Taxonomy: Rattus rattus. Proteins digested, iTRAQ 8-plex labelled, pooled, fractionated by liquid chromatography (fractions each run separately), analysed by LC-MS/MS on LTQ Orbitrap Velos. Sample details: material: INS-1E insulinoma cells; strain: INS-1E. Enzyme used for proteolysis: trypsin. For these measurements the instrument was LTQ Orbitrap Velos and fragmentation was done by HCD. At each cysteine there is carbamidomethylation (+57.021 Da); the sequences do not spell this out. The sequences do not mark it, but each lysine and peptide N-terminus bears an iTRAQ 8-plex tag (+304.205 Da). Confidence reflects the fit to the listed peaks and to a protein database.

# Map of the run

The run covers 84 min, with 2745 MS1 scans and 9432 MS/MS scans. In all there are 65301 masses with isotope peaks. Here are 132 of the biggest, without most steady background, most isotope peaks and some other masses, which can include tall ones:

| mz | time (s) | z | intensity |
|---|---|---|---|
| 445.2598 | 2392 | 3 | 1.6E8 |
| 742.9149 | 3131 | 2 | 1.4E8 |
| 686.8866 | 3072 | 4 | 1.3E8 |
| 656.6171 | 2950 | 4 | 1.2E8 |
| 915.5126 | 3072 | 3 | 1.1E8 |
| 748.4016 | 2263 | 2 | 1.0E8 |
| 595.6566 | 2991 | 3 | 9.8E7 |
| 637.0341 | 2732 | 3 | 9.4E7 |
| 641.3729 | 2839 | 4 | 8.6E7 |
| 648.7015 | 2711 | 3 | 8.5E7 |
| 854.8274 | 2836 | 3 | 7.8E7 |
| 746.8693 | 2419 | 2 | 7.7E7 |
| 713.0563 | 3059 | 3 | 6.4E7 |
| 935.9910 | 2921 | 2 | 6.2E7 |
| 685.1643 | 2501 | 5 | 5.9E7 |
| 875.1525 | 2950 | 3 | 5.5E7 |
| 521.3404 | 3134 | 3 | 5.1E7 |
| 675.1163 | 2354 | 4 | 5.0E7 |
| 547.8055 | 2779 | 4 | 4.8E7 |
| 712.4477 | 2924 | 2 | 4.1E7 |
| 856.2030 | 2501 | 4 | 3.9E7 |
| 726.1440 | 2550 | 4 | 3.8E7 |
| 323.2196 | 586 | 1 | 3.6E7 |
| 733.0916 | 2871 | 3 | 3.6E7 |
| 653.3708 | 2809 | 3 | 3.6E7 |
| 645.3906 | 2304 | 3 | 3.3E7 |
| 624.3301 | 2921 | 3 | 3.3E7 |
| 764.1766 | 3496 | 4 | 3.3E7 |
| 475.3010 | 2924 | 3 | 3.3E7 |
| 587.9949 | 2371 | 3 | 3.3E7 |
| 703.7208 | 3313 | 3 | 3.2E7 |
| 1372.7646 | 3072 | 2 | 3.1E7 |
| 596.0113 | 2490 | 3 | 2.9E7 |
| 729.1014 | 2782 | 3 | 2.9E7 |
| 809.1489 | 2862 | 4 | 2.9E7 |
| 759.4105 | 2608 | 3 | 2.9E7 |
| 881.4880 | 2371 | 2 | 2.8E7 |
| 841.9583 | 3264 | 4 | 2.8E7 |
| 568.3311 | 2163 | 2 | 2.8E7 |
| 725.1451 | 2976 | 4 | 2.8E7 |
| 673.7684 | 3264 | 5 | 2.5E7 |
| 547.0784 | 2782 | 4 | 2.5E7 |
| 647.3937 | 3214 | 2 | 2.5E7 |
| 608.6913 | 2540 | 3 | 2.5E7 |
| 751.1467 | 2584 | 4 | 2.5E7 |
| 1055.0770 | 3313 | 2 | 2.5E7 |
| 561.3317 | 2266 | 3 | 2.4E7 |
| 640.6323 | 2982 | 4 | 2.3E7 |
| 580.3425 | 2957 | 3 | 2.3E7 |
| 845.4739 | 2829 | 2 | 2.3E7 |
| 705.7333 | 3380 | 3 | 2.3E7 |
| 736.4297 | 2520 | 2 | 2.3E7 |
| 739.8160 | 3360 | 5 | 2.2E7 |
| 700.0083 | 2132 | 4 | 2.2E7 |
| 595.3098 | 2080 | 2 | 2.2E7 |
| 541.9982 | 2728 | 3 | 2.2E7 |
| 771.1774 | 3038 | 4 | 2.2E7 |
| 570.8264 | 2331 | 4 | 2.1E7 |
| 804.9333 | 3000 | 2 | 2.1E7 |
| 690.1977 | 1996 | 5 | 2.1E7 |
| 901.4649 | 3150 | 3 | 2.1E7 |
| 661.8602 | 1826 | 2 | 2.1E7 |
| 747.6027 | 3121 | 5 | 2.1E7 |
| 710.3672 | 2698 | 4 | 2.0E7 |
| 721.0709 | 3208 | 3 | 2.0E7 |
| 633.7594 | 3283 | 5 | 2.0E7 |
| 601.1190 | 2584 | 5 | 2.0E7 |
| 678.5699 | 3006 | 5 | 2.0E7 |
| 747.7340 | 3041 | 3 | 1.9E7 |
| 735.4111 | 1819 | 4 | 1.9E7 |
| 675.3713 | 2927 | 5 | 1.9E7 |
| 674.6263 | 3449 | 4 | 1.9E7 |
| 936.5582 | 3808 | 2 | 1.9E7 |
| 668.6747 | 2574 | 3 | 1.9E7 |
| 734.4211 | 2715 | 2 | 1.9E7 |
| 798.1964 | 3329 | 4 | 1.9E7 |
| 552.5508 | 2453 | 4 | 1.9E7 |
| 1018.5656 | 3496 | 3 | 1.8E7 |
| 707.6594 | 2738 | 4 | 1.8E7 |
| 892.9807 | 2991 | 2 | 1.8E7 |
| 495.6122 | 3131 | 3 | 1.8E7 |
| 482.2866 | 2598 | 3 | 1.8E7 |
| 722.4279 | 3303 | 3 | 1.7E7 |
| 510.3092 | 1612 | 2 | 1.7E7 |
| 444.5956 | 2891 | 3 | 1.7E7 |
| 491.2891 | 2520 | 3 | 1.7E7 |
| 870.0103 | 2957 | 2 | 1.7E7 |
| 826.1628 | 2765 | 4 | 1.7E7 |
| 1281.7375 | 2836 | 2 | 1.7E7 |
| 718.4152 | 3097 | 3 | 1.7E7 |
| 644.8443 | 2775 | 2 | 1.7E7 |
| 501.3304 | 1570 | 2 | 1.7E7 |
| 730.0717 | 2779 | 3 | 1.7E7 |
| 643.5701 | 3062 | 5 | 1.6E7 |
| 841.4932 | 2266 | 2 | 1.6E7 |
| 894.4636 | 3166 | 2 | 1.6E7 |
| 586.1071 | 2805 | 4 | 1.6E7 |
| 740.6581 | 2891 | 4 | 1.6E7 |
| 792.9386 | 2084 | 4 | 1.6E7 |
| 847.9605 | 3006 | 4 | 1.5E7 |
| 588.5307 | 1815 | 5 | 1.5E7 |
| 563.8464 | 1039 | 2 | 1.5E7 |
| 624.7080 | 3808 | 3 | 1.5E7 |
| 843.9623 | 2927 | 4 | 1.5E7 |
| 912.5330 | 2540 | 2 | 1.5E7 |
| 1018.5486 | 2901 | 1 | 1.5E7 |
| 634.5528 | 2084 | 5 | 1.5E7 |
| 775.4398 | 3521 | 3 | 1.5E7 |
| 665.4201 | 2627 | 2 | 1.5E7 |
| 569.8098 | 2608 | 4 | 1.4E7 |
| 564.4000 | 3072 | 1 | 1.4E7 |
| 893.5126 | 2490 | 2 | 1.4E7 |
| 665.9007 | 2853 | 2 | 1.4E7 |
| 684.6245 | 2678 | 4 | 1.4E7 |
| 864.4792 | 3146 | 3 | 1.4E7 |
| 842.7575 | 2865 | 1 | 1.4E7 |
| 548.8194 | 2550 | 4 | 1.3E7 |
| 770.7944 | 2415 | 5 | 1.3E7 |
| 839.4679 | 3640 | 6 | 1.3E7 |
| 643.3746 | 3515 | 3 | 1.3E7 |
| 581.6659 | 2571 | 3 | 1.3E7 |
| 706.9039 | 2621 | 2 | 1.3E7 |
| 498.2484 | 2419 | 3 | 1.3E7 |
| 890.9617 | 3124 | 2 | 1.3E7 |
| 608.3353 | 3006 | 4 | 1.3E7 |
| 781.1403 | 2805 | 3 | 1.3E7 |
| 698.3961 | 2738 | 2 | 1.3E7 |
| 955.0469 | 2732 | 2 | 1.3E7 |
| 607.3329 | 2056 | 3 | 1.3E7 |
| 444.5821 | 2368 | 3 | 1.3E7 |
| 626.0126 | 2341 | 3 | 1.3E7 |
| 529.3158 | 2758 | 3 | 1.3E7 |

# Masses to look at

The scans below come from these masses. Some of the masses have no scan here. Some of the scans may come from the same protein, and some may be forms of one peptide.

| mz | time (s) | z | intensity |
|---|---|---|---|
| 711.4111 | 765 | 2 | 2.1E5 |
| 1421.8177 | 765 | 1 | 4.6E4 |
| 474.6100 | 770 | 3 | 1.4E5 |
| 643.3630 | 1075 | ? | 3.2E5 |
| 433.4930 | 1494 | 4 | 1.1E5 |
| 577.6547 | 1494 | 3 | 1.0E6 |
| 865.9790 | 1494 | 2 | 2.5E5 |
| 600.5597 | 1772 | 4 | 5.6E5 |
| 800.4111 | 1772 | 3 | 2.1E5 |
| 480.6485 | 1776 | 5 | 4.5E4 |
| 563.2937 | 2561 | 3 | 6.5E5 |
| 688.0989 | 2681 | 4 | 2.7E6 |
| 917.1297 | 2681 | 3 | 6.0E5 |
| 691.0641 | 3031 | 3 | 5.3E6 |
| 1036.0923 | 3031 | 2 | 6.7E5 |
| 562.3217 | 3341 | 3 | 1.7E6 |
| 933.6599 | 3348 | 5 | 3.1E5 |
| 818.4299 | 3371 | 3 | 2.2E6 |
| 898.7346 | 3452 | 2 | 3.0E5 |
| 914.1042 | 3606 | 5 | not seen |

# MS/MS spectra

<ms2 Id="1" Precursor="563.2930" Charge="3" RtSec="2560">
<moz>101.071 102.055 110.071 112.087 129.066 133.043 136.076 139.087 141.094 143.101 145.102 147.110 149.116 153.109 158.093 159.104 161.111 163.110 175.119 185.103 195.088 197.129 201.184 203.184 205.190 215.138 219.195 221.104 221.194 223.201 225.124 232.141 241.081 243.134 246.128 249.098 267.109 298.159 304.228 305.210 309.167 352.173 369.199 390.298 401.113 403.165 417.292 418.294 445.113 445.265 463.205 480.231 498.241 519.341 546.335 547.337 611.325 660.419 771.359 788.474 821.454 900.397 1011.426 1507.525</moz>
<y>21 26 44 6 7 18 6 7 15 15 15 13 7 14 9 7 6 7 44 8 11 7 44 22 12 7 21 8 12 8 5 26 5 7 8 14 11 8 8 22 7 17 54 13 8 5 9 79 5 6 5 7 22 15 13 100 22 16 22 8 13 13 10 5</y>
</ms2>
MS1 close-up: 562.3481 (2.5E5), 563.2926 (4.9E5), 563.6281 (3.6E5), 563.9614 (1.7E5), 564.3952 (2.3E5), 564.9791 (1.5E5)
Ion assignments: 547.337 is b2; 418.294 is b1; 369.199 is y3; 175.119 is y1; 110.071 is imm. H; 102.055 is imm. E; 232.141 is y2; 498.241 is y4; 611.325 is y5; 771.359 is y6; 305.210 is whole tag; 101.071 is imm. Q; 133.043 is imm. C(cam); 352.173 is y3-17; 660.419 is b3; 519.341 is a2; 249.098 is int. EH-18; 900.397 is y7; 390.298 is a1; 195.088 is int. HG; 267.109 is int. EH; 1011.426 is y8-17; 158.093 is y1-17; 788.474 is b4; 185.103 is y3^2+; 480.231 is y4-18; 243.134 is int. EL; 215.138 is int. EL-28; 112.087 is imm. R-17; 225.124 is int. EL-18; 403.165 is int. ECL
Peptide candidates:
1) LELQECLEHGR [high]
Protein: DNA (cytosine-5)-methyltransferase 3A (Dnmt3a, Q1LZ53, Rattus norvegicus)

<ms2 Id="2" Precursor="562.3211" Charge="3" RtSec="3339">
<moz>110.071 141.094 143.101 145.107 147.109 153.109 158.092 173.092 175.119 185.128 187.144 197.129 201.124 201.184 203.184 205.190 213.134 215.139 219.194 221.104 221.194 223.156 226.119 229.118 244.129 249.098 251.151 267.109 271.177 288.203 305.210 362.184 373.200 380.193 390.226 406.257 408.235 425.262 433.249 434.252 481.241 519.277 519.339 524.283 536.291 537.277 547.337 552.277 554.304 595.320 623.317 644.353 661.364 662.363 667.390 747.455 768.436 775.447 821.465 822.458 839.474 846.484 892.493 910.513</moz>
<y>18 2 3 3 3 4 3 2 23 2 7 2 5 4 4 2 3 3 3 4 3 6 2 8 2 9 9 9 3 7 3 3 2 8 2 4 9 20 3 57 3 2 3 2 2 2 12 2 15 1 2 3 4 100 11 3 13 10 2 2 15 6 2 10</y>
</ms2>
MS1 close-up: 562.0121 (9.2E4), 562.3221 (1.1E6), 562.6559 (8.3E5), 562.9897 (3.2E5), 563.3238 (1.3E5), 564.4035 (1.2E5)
Ion assignments: 662.363 is b3; 434.252 is b1; 175.119 is y1; 425.262 is y3; 110.071 is imm. H; 554.304 is y4; 839.474 is y7; 768.436 is y6; 547.337 is b2; 667.390 is y5; 775.447 is b4; 910.513 is y8; 267.109 is int. EH; 251.151 is int. HL; 408.235 is y3-17; 249.098 is int. EH-18; 229.118 is int. ID; 380.193 is int. LEH; 288.203 is y2; 187.144 is int. TL-28; 223.156 is int. HL-28; 846.484 is b5; 201.124 is int. ID-28; 406.257 is a1; 213.134 is y3^2+; 362.184 is int. LEH-18; 305.210 is whole tag; 215.139 is int. TL; 519.339 is a2; 271.177 is y2-17; 158.092 is y1-17; 481.241 is int. TLEH; 644.353 is b3-18; 747.455 is a4; 197.129 is int. TL-18; 536.291 is y4-18; 821.465 is y7-18; 822.458 is y7-18 iso1; 892.493 is y8-18; 244.129 is int. AAT; 537.277 is y4-17; 226.119 is int. AAT-18; 173.092 is int. AT; 185.128 is int. IA
Peptide candidates:
1) EIDIAATLEHLR [high]
Protein: Receptor-type tyrosine-protein phosphatase N2 (Ptprn2, Q63475, Rattus norvegicus)

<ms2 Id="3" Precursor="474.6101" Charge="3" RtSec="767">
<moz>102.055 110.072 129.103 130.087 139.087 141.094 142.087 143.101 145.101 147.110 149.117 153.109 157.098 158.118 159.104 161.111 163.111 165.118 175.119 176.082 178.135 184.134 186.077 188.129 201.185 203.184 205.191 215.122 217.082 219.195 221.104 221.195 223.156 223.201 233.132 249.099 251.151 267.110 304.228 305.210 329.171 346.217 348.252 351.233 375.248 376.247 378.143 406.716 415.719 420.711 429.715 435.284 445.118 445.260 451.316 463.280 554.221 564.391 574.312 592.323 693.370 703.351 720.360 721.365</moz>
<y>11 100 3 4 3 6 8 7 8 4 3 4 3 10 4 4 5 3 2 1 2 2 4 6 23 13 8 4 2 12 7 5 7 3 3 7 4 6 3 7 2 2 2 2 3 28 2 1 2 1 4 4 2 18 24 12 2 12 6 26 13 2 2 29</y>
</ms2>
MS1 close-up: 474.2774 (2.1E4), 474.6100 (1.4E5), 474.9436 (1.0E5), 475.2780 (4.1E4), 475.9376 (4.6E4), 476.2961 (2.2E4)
Ion assignments: 110.072 is imm. H; 721.365 is b4; 376.247 is b1; 592.323 is b3; 451.316 is y1; 693.370 is a4; 463.280 is b2; 102.055 is imm. E; 223.156 is int. HL-28; 249.099 is int. EH-18; 305.210 is whole tag; 267.110 is int. EH; 574.312 is b3-18; 429.715 is b5^2+; 251.151 is int. HL; 435.284 is a2; 348.252 is a1; 351.233 is y3^2+; 703.351 is b4-18; 217.082 is int. SE; 420.711 is b5-18^2+
Peptide candidates:
1) ASEEHLK [high]
Protein: Nucleoside diphosphate kinase B (Nme2, P19804, Rattus norvegicus)

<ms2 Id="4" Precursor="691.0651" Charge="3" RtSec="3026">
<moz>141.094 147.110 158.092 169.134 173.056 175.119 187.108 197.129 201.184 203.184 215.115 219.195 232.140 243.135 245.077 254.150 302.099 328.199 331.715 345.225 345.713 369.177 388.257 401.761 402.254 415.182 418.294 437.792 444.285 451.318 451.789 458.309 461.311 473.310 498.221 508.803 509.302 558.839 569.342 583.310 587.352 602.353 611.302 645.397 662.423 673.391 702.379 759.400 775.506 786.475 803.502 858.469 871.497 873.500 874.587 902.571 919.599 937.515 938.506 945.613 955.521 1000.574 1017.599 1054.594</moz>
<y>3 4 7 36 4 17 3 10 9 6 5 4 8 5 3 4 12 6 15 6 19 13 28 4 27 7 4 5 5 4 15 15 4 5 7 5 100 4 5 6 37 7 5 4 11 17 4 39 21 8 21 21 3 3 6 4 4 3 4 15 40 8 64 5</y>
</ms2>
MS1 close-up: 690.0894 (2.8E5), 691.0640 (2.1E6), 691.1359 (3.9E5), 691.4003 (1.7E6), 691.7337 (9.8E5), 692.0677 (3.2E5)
Ion assignments: 509.302 is b7^2+; 1017.599 is b7; 955.521 is y9; 759.400 is y7; 587.352 is y5; 169.134 is int. VP-28; 402.254 is b5^2+; 858.469 is y8; 803.502 is b5; 775.506 is a5; 345.713 is b4^2+; 673.391 is b4-17; 175.119 is y1; 451.789 is b6^2+; 458.309 is y4; 369.177 is int. PVGD; 302.099 is int. GDE; 197.129 is int. VP; 786.475 is b5-17; 232.140 is y2; 1000.574 is b7-17; 498.221 is int. PVGDE; 415.182 is int. GDEL; 158.092 is y1-17; 602.353 is b3-17; 328.199 is y3-17; 345.225 is y3; 874.587 is a6; 1054.594 is y10; 611.302 is int. PVGDEL; 243.135 is int. EL; 569.342 is y5-18; 215.115 is y2-17; 902.571 is b6; 461.311 is b1; 254.150 is int. PVG; 702.379 is y6; 173.056 is int. GD; 938.506 is y9-18 iso1; 558.839 is b8^2+; 937.515 is y9-18; 245.077 is int. DE
Peptide candidates:
1) RTGAIVDVPVGDELLGR [high]
Protein: ATP synthase F(1) complex subunit alpha, mitochondrial (Atp5f1a, P15999, Rattus norvegicus)

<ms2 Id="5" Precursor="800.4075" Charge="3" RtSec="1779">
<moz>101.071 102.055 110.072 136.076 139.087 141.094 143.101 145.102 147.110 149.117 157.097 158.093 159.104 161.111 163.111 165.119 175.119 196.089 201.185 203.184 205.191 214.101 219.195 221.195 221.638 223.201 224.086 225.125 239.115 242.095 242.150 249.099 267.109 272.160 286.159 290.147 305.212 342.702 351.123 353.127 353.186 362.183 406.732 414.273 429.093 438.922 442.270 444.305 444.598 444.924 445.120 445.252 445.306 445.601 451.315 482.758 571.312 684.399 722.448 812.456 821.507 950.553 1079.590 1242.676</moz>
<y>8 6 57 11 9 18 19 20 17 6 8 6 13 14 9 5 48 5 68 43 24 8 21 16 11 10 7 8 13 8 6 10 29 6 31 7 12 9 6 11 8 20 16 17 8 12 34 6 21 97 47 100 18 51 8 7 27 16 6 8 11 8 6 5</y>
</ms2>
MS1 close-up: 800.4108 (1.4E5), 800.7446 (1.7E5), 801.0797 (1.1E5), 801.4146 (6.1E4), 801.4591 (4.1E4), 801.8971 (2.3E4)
Ion assignments: 110.072 is imm. H; 175.119 is y1; 442.270 is b1; 286.159 is b2^2+; 571.312 is b2; 414.273 is a1; 406.732 is b4^2+; 684.399 is b3; 305.212 is whole tag; 136.076 is imm. Y; 221.638 is b1^2+; 821.507 is y4; 342.702 is b3^2+; 812.456 is b4; 101.071 is imm. Q; 950.553 is y5; 290.147 is y2; 158.093 is y1-17; 102.055 is imm. E; 1079.590 is y6; 722.448 is y3; 1242.676 is y7
Peptide candidates:
1) HELQANCYEEVKDR [high]
Protein: Cofilin-1 (Cfl1, P45592, Rattus norvegicus)

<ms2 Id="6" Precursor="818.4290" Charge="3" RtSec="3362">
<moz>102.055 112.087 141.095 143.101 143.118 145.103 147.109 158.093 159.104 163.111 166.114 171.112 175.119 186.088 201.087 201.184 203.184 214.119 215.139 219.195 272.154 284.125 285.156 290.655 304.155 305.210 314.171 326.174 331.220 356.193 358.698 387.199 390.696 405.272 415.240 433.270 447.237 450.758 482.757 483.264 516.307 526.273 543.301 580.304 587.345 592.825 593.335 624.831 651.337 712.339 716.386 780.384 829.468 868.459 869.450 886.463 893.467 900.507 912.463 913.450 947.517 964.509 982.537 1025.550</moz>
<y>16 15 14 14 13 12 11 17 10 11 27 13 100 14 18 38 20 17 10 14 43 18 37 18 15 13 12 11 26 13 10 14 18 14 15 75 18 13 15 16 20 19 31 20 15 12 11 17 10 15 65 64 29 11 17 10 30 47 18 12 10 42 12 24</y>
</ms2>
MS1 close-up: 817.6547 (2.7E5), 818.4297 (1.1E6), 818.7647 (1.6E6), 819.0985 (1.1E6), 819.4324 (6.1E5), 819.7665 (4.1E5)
Ion assignments: 175.119 is y1; 433.270 is b1; 716.386 is b4-64; 780.384 is b4; 900.507 is b6-64; 272.154 is y4-64^2+; 964.509 is b6; 285.156 is int. AVN; 543.301 is y4-64; 893.467 is b5; 829.468 is b5-64; 166.114 is y2^2+; 331.220 is y2; 580.304 is b2; 516.307 is b2-64; 158.093 is y1-17; 102.055 is imm. E; 112.087 is imm. R-17; 304.155 is y4^2+; 587.345 is b3-64; 405.272 is a1; 356.193 is int. AVNA; 305.210 is whole tag; 314.171 is int. AEI; 651.337 is b3
Peptide candidates:
1) QM(+15.99)AEIAVNAVLTVADM(+15.99)ERR [high]
Protein: T-complex protein 1 subunit epsilon (Cct5, Q68FQ0, Rattus norvegicus)

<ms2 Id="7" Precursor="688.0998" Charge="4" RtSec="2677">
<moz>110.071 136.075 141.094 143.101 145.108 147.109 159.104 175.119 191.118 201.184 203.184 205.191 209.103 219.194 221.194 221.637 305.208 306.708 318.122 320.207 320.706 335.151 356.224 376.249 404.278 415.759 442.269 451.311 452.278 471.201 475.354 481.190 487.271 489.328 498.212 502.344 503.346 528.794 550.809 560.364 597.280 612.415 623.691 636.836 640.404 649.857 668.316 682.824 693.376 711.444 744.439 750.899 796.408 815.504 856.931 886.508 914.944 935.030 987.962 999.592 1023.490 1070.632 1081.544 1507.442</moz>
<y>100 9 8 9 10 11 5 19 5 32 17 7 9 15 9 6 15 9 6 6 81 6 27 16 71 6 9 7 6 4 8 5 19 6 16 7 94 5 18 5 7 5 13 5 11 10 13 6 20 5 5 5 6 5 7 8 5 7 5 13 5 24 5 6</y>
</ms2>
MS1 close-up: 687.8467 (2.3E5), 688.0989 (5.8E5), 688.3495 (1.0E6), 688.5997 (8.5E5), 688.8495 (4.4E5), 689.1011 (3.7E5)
Ion assignments: 110.071 is imm. H; 503.346 is b2; 320.706 is b3^2+; 404.278 is b1; 356.224 is b4^2+; 693.376 is y9^2+; 175.119 is y1; 487.271 is b6^2+; 550.809 is y6^2+; 498.212 is y3; 305.208 is whole tag; 668.316 is y5; 640.404 is b3; 136.075 is imm. Y; 209.103 is int. HA; 475.354 is a2; 597.280 is y4; 318.122 is y2-17; 335.151 is y2; 682.824 is b9^2+; 750.899 is y10^2+; 612.415 is a3; 636.836 is y8^2+; 481.190 is y3-17; 711.444 is b4; 471.201 is int. HAFD
Peptide candidates:
1) VVHAFDM(+15.99)EDLGDKAVYCR [high]
Protein: CDGSH iron-sulfur domain-containing protein 1 (Cisd1, B0K020, Rattus norvegicus)

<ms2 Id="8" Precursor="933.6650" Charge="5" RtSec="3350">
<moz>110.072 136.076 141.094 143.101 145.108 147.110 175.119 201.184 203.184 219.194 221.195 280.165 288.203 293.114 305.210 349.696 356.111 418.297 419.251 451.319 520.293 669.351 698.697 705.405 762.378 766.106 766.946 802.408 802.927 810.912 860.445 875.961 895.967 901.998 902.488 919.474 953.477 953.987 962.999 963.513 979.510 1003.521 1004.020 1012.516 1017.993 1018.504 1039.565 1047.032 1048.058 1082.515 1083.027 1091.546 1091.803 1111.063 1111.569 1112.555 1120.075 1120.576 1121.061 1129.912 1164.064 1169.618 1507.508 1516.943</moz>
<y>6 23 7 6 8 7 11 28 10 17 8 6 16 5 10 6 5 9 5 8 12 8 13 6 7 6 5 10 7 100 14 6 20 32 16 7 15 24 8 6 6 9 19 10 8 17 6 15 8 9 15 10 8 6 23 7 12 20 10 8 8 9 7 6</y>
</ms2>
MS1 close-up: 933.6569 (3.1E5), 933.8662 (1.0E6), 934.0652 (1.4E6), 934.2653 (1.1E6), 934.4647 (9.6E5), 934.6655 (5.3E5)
Ion assignments: 810.912 is y14^2+; 953.987 is b14-18^2+; 136.076 is imm. Y; 1111.569 is b17-17^2+; 895.967 is y16^2+; 1120.576 is b17^2+ iso1; 1004.020 is b15-17^2+; 1018.504 is y18^2+ iso1; 288.203 is y2; 1047.032 is b16-18^2+; 953.477 is y17^2+; 1083.027 is y19^2+ iso1; 860.445 is y15^2+; 1120.075 is b17^2+; 520.293 is b6^2+; 175.119 is y1; 305.210 is whole tag; 1121.061 is b17^2+ iso2; 1012.516 is b15^2+; 802.408 is b11^2+; 1082.515 is y19^2+; 1169.618 is b18^2+; 1003.521 is b15-18^2+; 1017.993 is y18^2+; 1164.064 is y20^2+; 962.999 is b14^2+; 919.474 is b13^2+; 762.378 is y13^2+; 110.072 is imm. H; 1039.565 is b6; 1111.063 is b17-18^2+; 963.513 is b14^2+ iso1; 349.696 is b3^2+; 875.961 is b12^2+; 293.114 is int. YE
Peptide candidates:
1) HQQLLDLAQDHFSSVSQVYEEDAVPSITPCRFTGSEIR [fairly high]
Protein: Cytochrome b-c1 complex subunit 1, mitochondrial (Uqcrc1, Q68FY0, Rattus norvegicus)

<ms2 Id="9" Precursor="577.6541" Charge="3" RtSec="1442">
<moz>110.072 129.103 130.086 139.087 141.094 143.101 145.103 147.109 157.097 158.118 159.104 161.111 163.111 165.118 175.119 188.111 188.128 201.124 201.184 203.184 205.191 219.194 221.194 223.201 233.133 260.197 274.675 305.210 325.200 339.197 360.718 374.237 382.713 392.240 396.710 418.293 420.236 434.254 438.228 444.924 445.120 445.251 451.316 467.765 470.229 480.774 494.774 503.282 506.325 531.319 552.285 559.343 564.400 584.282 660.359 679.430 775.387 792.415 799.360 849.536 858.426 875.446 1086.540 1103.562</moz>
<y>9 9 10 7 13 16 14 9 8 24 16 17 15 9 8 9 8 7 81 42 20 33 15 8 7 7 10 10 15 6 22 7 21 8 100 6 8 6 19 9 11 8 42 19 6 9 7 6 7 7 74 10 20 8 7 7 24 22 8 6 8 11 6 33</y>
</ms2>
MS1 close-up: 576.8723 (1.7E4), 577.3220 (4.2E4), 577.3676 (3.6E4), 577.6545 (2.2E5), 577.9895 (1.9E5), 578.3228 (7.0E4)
Ion assignments: 396.710 is b4^2+; 451.316 is y1; 1103.562 is b7-64; 775.387 is b4-17; 792.415 is b4; 564.400 is y2; 875.446 is b5-64; 274.675 is b2^2+; 305.210 is whole tag; 584.282 is b7^2+; 392.240 is b1; 679.430 is y3; 531.319 is b2-17; 660.359 is b3-17; 470.229 is b5^2+; 339.197 is b3^2+
Peptide candidates:
1) SREDM(+15.99)IDIK [high]
Protein: Ras-related protein Rab-6A (Rab6a, Q9WVB1, Rattus norvegicus)

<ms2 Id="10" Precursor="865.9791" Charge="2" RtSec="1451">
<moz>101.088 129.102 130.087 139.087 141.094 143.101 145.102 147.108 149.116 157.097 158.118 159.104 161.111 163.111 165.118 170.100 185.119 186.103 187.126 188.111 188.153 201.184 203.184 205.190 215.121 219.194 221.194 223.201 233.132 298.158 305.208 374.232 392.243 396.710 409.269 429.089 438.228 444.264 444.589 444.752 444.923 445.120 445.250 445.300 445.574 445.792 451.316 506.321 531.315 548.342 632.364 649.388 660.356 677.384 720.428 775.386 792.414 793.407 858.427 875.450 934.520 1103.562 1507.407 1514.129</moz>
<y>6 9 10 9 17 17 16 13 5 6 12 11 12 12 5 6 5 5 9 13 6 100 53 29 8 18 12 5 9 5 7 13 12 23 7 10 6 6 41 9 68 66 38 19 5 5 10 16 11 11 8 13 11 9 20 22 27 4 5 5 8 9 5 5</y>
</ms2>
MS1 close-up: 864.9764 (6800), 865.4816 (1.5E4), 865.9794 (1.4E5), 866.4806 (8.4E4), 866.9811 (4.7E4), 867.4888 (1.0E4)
The same neutral mass as scan 9, at another charge and at about the same time. The peaks in common include scan 9's b1, b4, b4^2+ and y1.
Ion assignments: 792.414 is b4; 396.710 is b4^2+; 775.386 is b4-17; 649.388 is a3; 392.243 is b1; 548.342 is b2; 531.315 is b2-17; 660.356 is b3-17; 451.316 is y1; 1103.562 is b7-64; 677.384 is b3; 305.208 is whole tag; 875.450 is b5-64; 793.407 is b4 iso1
Peptide candidates:
1) SREDM(+15.99)IDIK [high]
Protein: Ras-related protein Rab-6A (Rab6a, Q9WVB1, Rattus norvegicus)

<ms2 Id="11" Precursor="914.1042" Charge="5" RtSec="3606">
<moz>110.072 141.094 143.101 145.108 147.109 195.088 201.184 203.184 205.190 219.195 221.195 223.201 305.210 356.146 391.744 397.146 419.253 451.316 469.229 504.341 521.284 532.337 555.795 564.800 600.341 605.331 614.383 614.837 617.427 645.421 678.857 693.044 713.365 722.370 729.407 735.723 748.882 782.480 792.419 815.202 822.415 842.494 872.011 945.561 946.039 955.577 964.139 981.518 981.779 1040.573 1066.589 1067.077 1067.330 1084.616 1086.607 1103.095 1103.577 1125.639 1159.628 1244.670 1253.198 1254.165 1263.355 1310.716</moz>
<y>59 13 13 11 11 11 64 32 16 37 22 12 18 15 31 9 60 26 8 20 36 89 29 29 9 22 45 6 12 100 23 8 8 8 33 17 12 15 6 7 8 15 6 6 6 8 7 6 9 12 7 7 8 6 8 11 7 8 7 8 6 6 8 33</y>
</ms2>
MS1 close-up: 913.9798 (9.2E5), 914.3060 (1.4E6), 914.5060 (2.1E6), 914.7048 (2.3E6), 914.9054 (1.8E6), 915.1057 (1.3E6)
Ion assignments: 645.421 is b3; 532.337 is b2; 419.253 is b1; 110.072 is imm. H; 614.383 is y2; 521.284 is b7^2+; 729.407 is y3; 1310.716 is y8; 391.744 is b4^2+; 564.800 is b8^2+; 555.795 is b8-18^2+; 451.316 is y1; 678.857 is b10^2+; 605.331 is b9-18^2+; 504.341 is a2; 305.210 is whole tag; 735.723 is b15^3+; 782.480 is b4; 356.146 is int. PEE; 842.494 is y4; 748.882 is b12-18^2+; 617.427 is a3; 1103.095 is b15^2+; 195.088 is int. HG; 397.146 is int. HGSD; 722.370 is b11^2+; 1086.607 is y12-17^2+; 469.229 is int. PEEL; 955.577 is y5; 713.365 is b11-18^2+; 1244.670 is b18^2+; 822.415 is b13^2+; 1066.589 is y6-18; 1159.628 is b16^2+; 1084.616 is y6; 872.011 is y9^2+; 792.419 is b17^3+
Peptide candidates:
1) NIIHGSDSVESAEKEIGLWFKPEELIDYK selected as M+3 [high]
Protein: Nucleoside diphosphate kinase B (Nme2, P19804, Rattus norvegicus)

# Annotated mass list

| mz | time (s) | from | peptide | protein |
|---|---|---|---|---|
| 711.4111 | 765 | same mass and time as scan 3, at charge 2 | ASEEHLK | Nme2 |
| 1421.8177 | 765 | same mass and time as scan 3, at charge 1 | ASEEHLK | Nme2 |
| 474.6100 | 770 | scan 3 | ASEEHLK | Nme2 |
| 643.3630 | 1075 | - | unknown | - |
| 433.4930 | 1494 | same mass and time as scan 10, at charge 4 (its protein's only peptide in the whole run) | SREDM(+15.99)IDIK | Rab6a (rests on one peptide) |
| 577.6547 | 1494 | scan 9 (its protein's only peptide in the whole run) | SREDM(+15.99)IDIK | Rab6a (rests on one peptide) |
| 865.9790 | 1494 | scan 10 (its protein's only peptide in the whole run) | SREDM(+15.99)IDIK | Rab6a (rests on one peptide) |
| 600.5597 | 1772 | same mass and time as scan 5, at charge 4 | HELQANCYEEVKDR | Cfl1 |
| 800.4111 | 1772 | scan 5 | HELQANCYEEVKDR | Cfl1 |
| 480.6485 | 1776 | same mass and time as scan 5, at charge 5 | HELQANCYEEVKDR | Cfl1 |
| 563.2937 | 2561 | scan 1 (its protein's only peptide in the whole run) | LELQECLEHGR | Dnmt3a (rests on one peptide) |
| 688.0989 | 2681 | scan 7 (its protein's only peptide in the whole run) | VVHAFDM(+15.99)EDLGDKAVYCR | Cisd1 (rests on one peptide) |
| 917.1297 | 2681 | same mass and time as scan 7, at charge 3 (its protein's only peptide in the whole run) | VVHAFDM(+15.99)EDLGDKAVYCR | Cisd1 (rests on one peptide) |
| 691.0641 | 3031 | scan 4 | RTGAIVDVPVGDELLGR | Atp5f1a |
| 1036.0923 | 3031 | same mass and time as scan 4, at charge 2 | RTGAIVDVPVGDELLGR | Atp5f1a |
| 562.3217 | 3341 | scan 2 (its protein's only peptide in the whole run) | EIDIAATLEHLR | Ptprn2 (rests on one peptide) |
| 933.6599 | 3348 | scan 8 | HQQLLDLAQDHFSSVSQVYEEDAVPSITPCRFTGSEIR | Uqcrc1 |
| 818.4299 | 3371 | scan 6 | QM(+15.99)AEIAVNAVLTVADM(+15.99)ERR | Cct5 |
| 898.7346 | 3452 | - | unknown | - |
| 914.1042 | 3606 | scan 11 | NIIHGSDSVESAEKEIGLWFKPEELIDYK selected as M+3 | Nme2 |

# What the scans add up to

- Scans 3 and 11: 2 peptides of Nucleoside diphosphate kinase B (Nme2, P19804, Rattus norvegicus). These scans cover residues 43-49 and 115-143 of its 152 residues.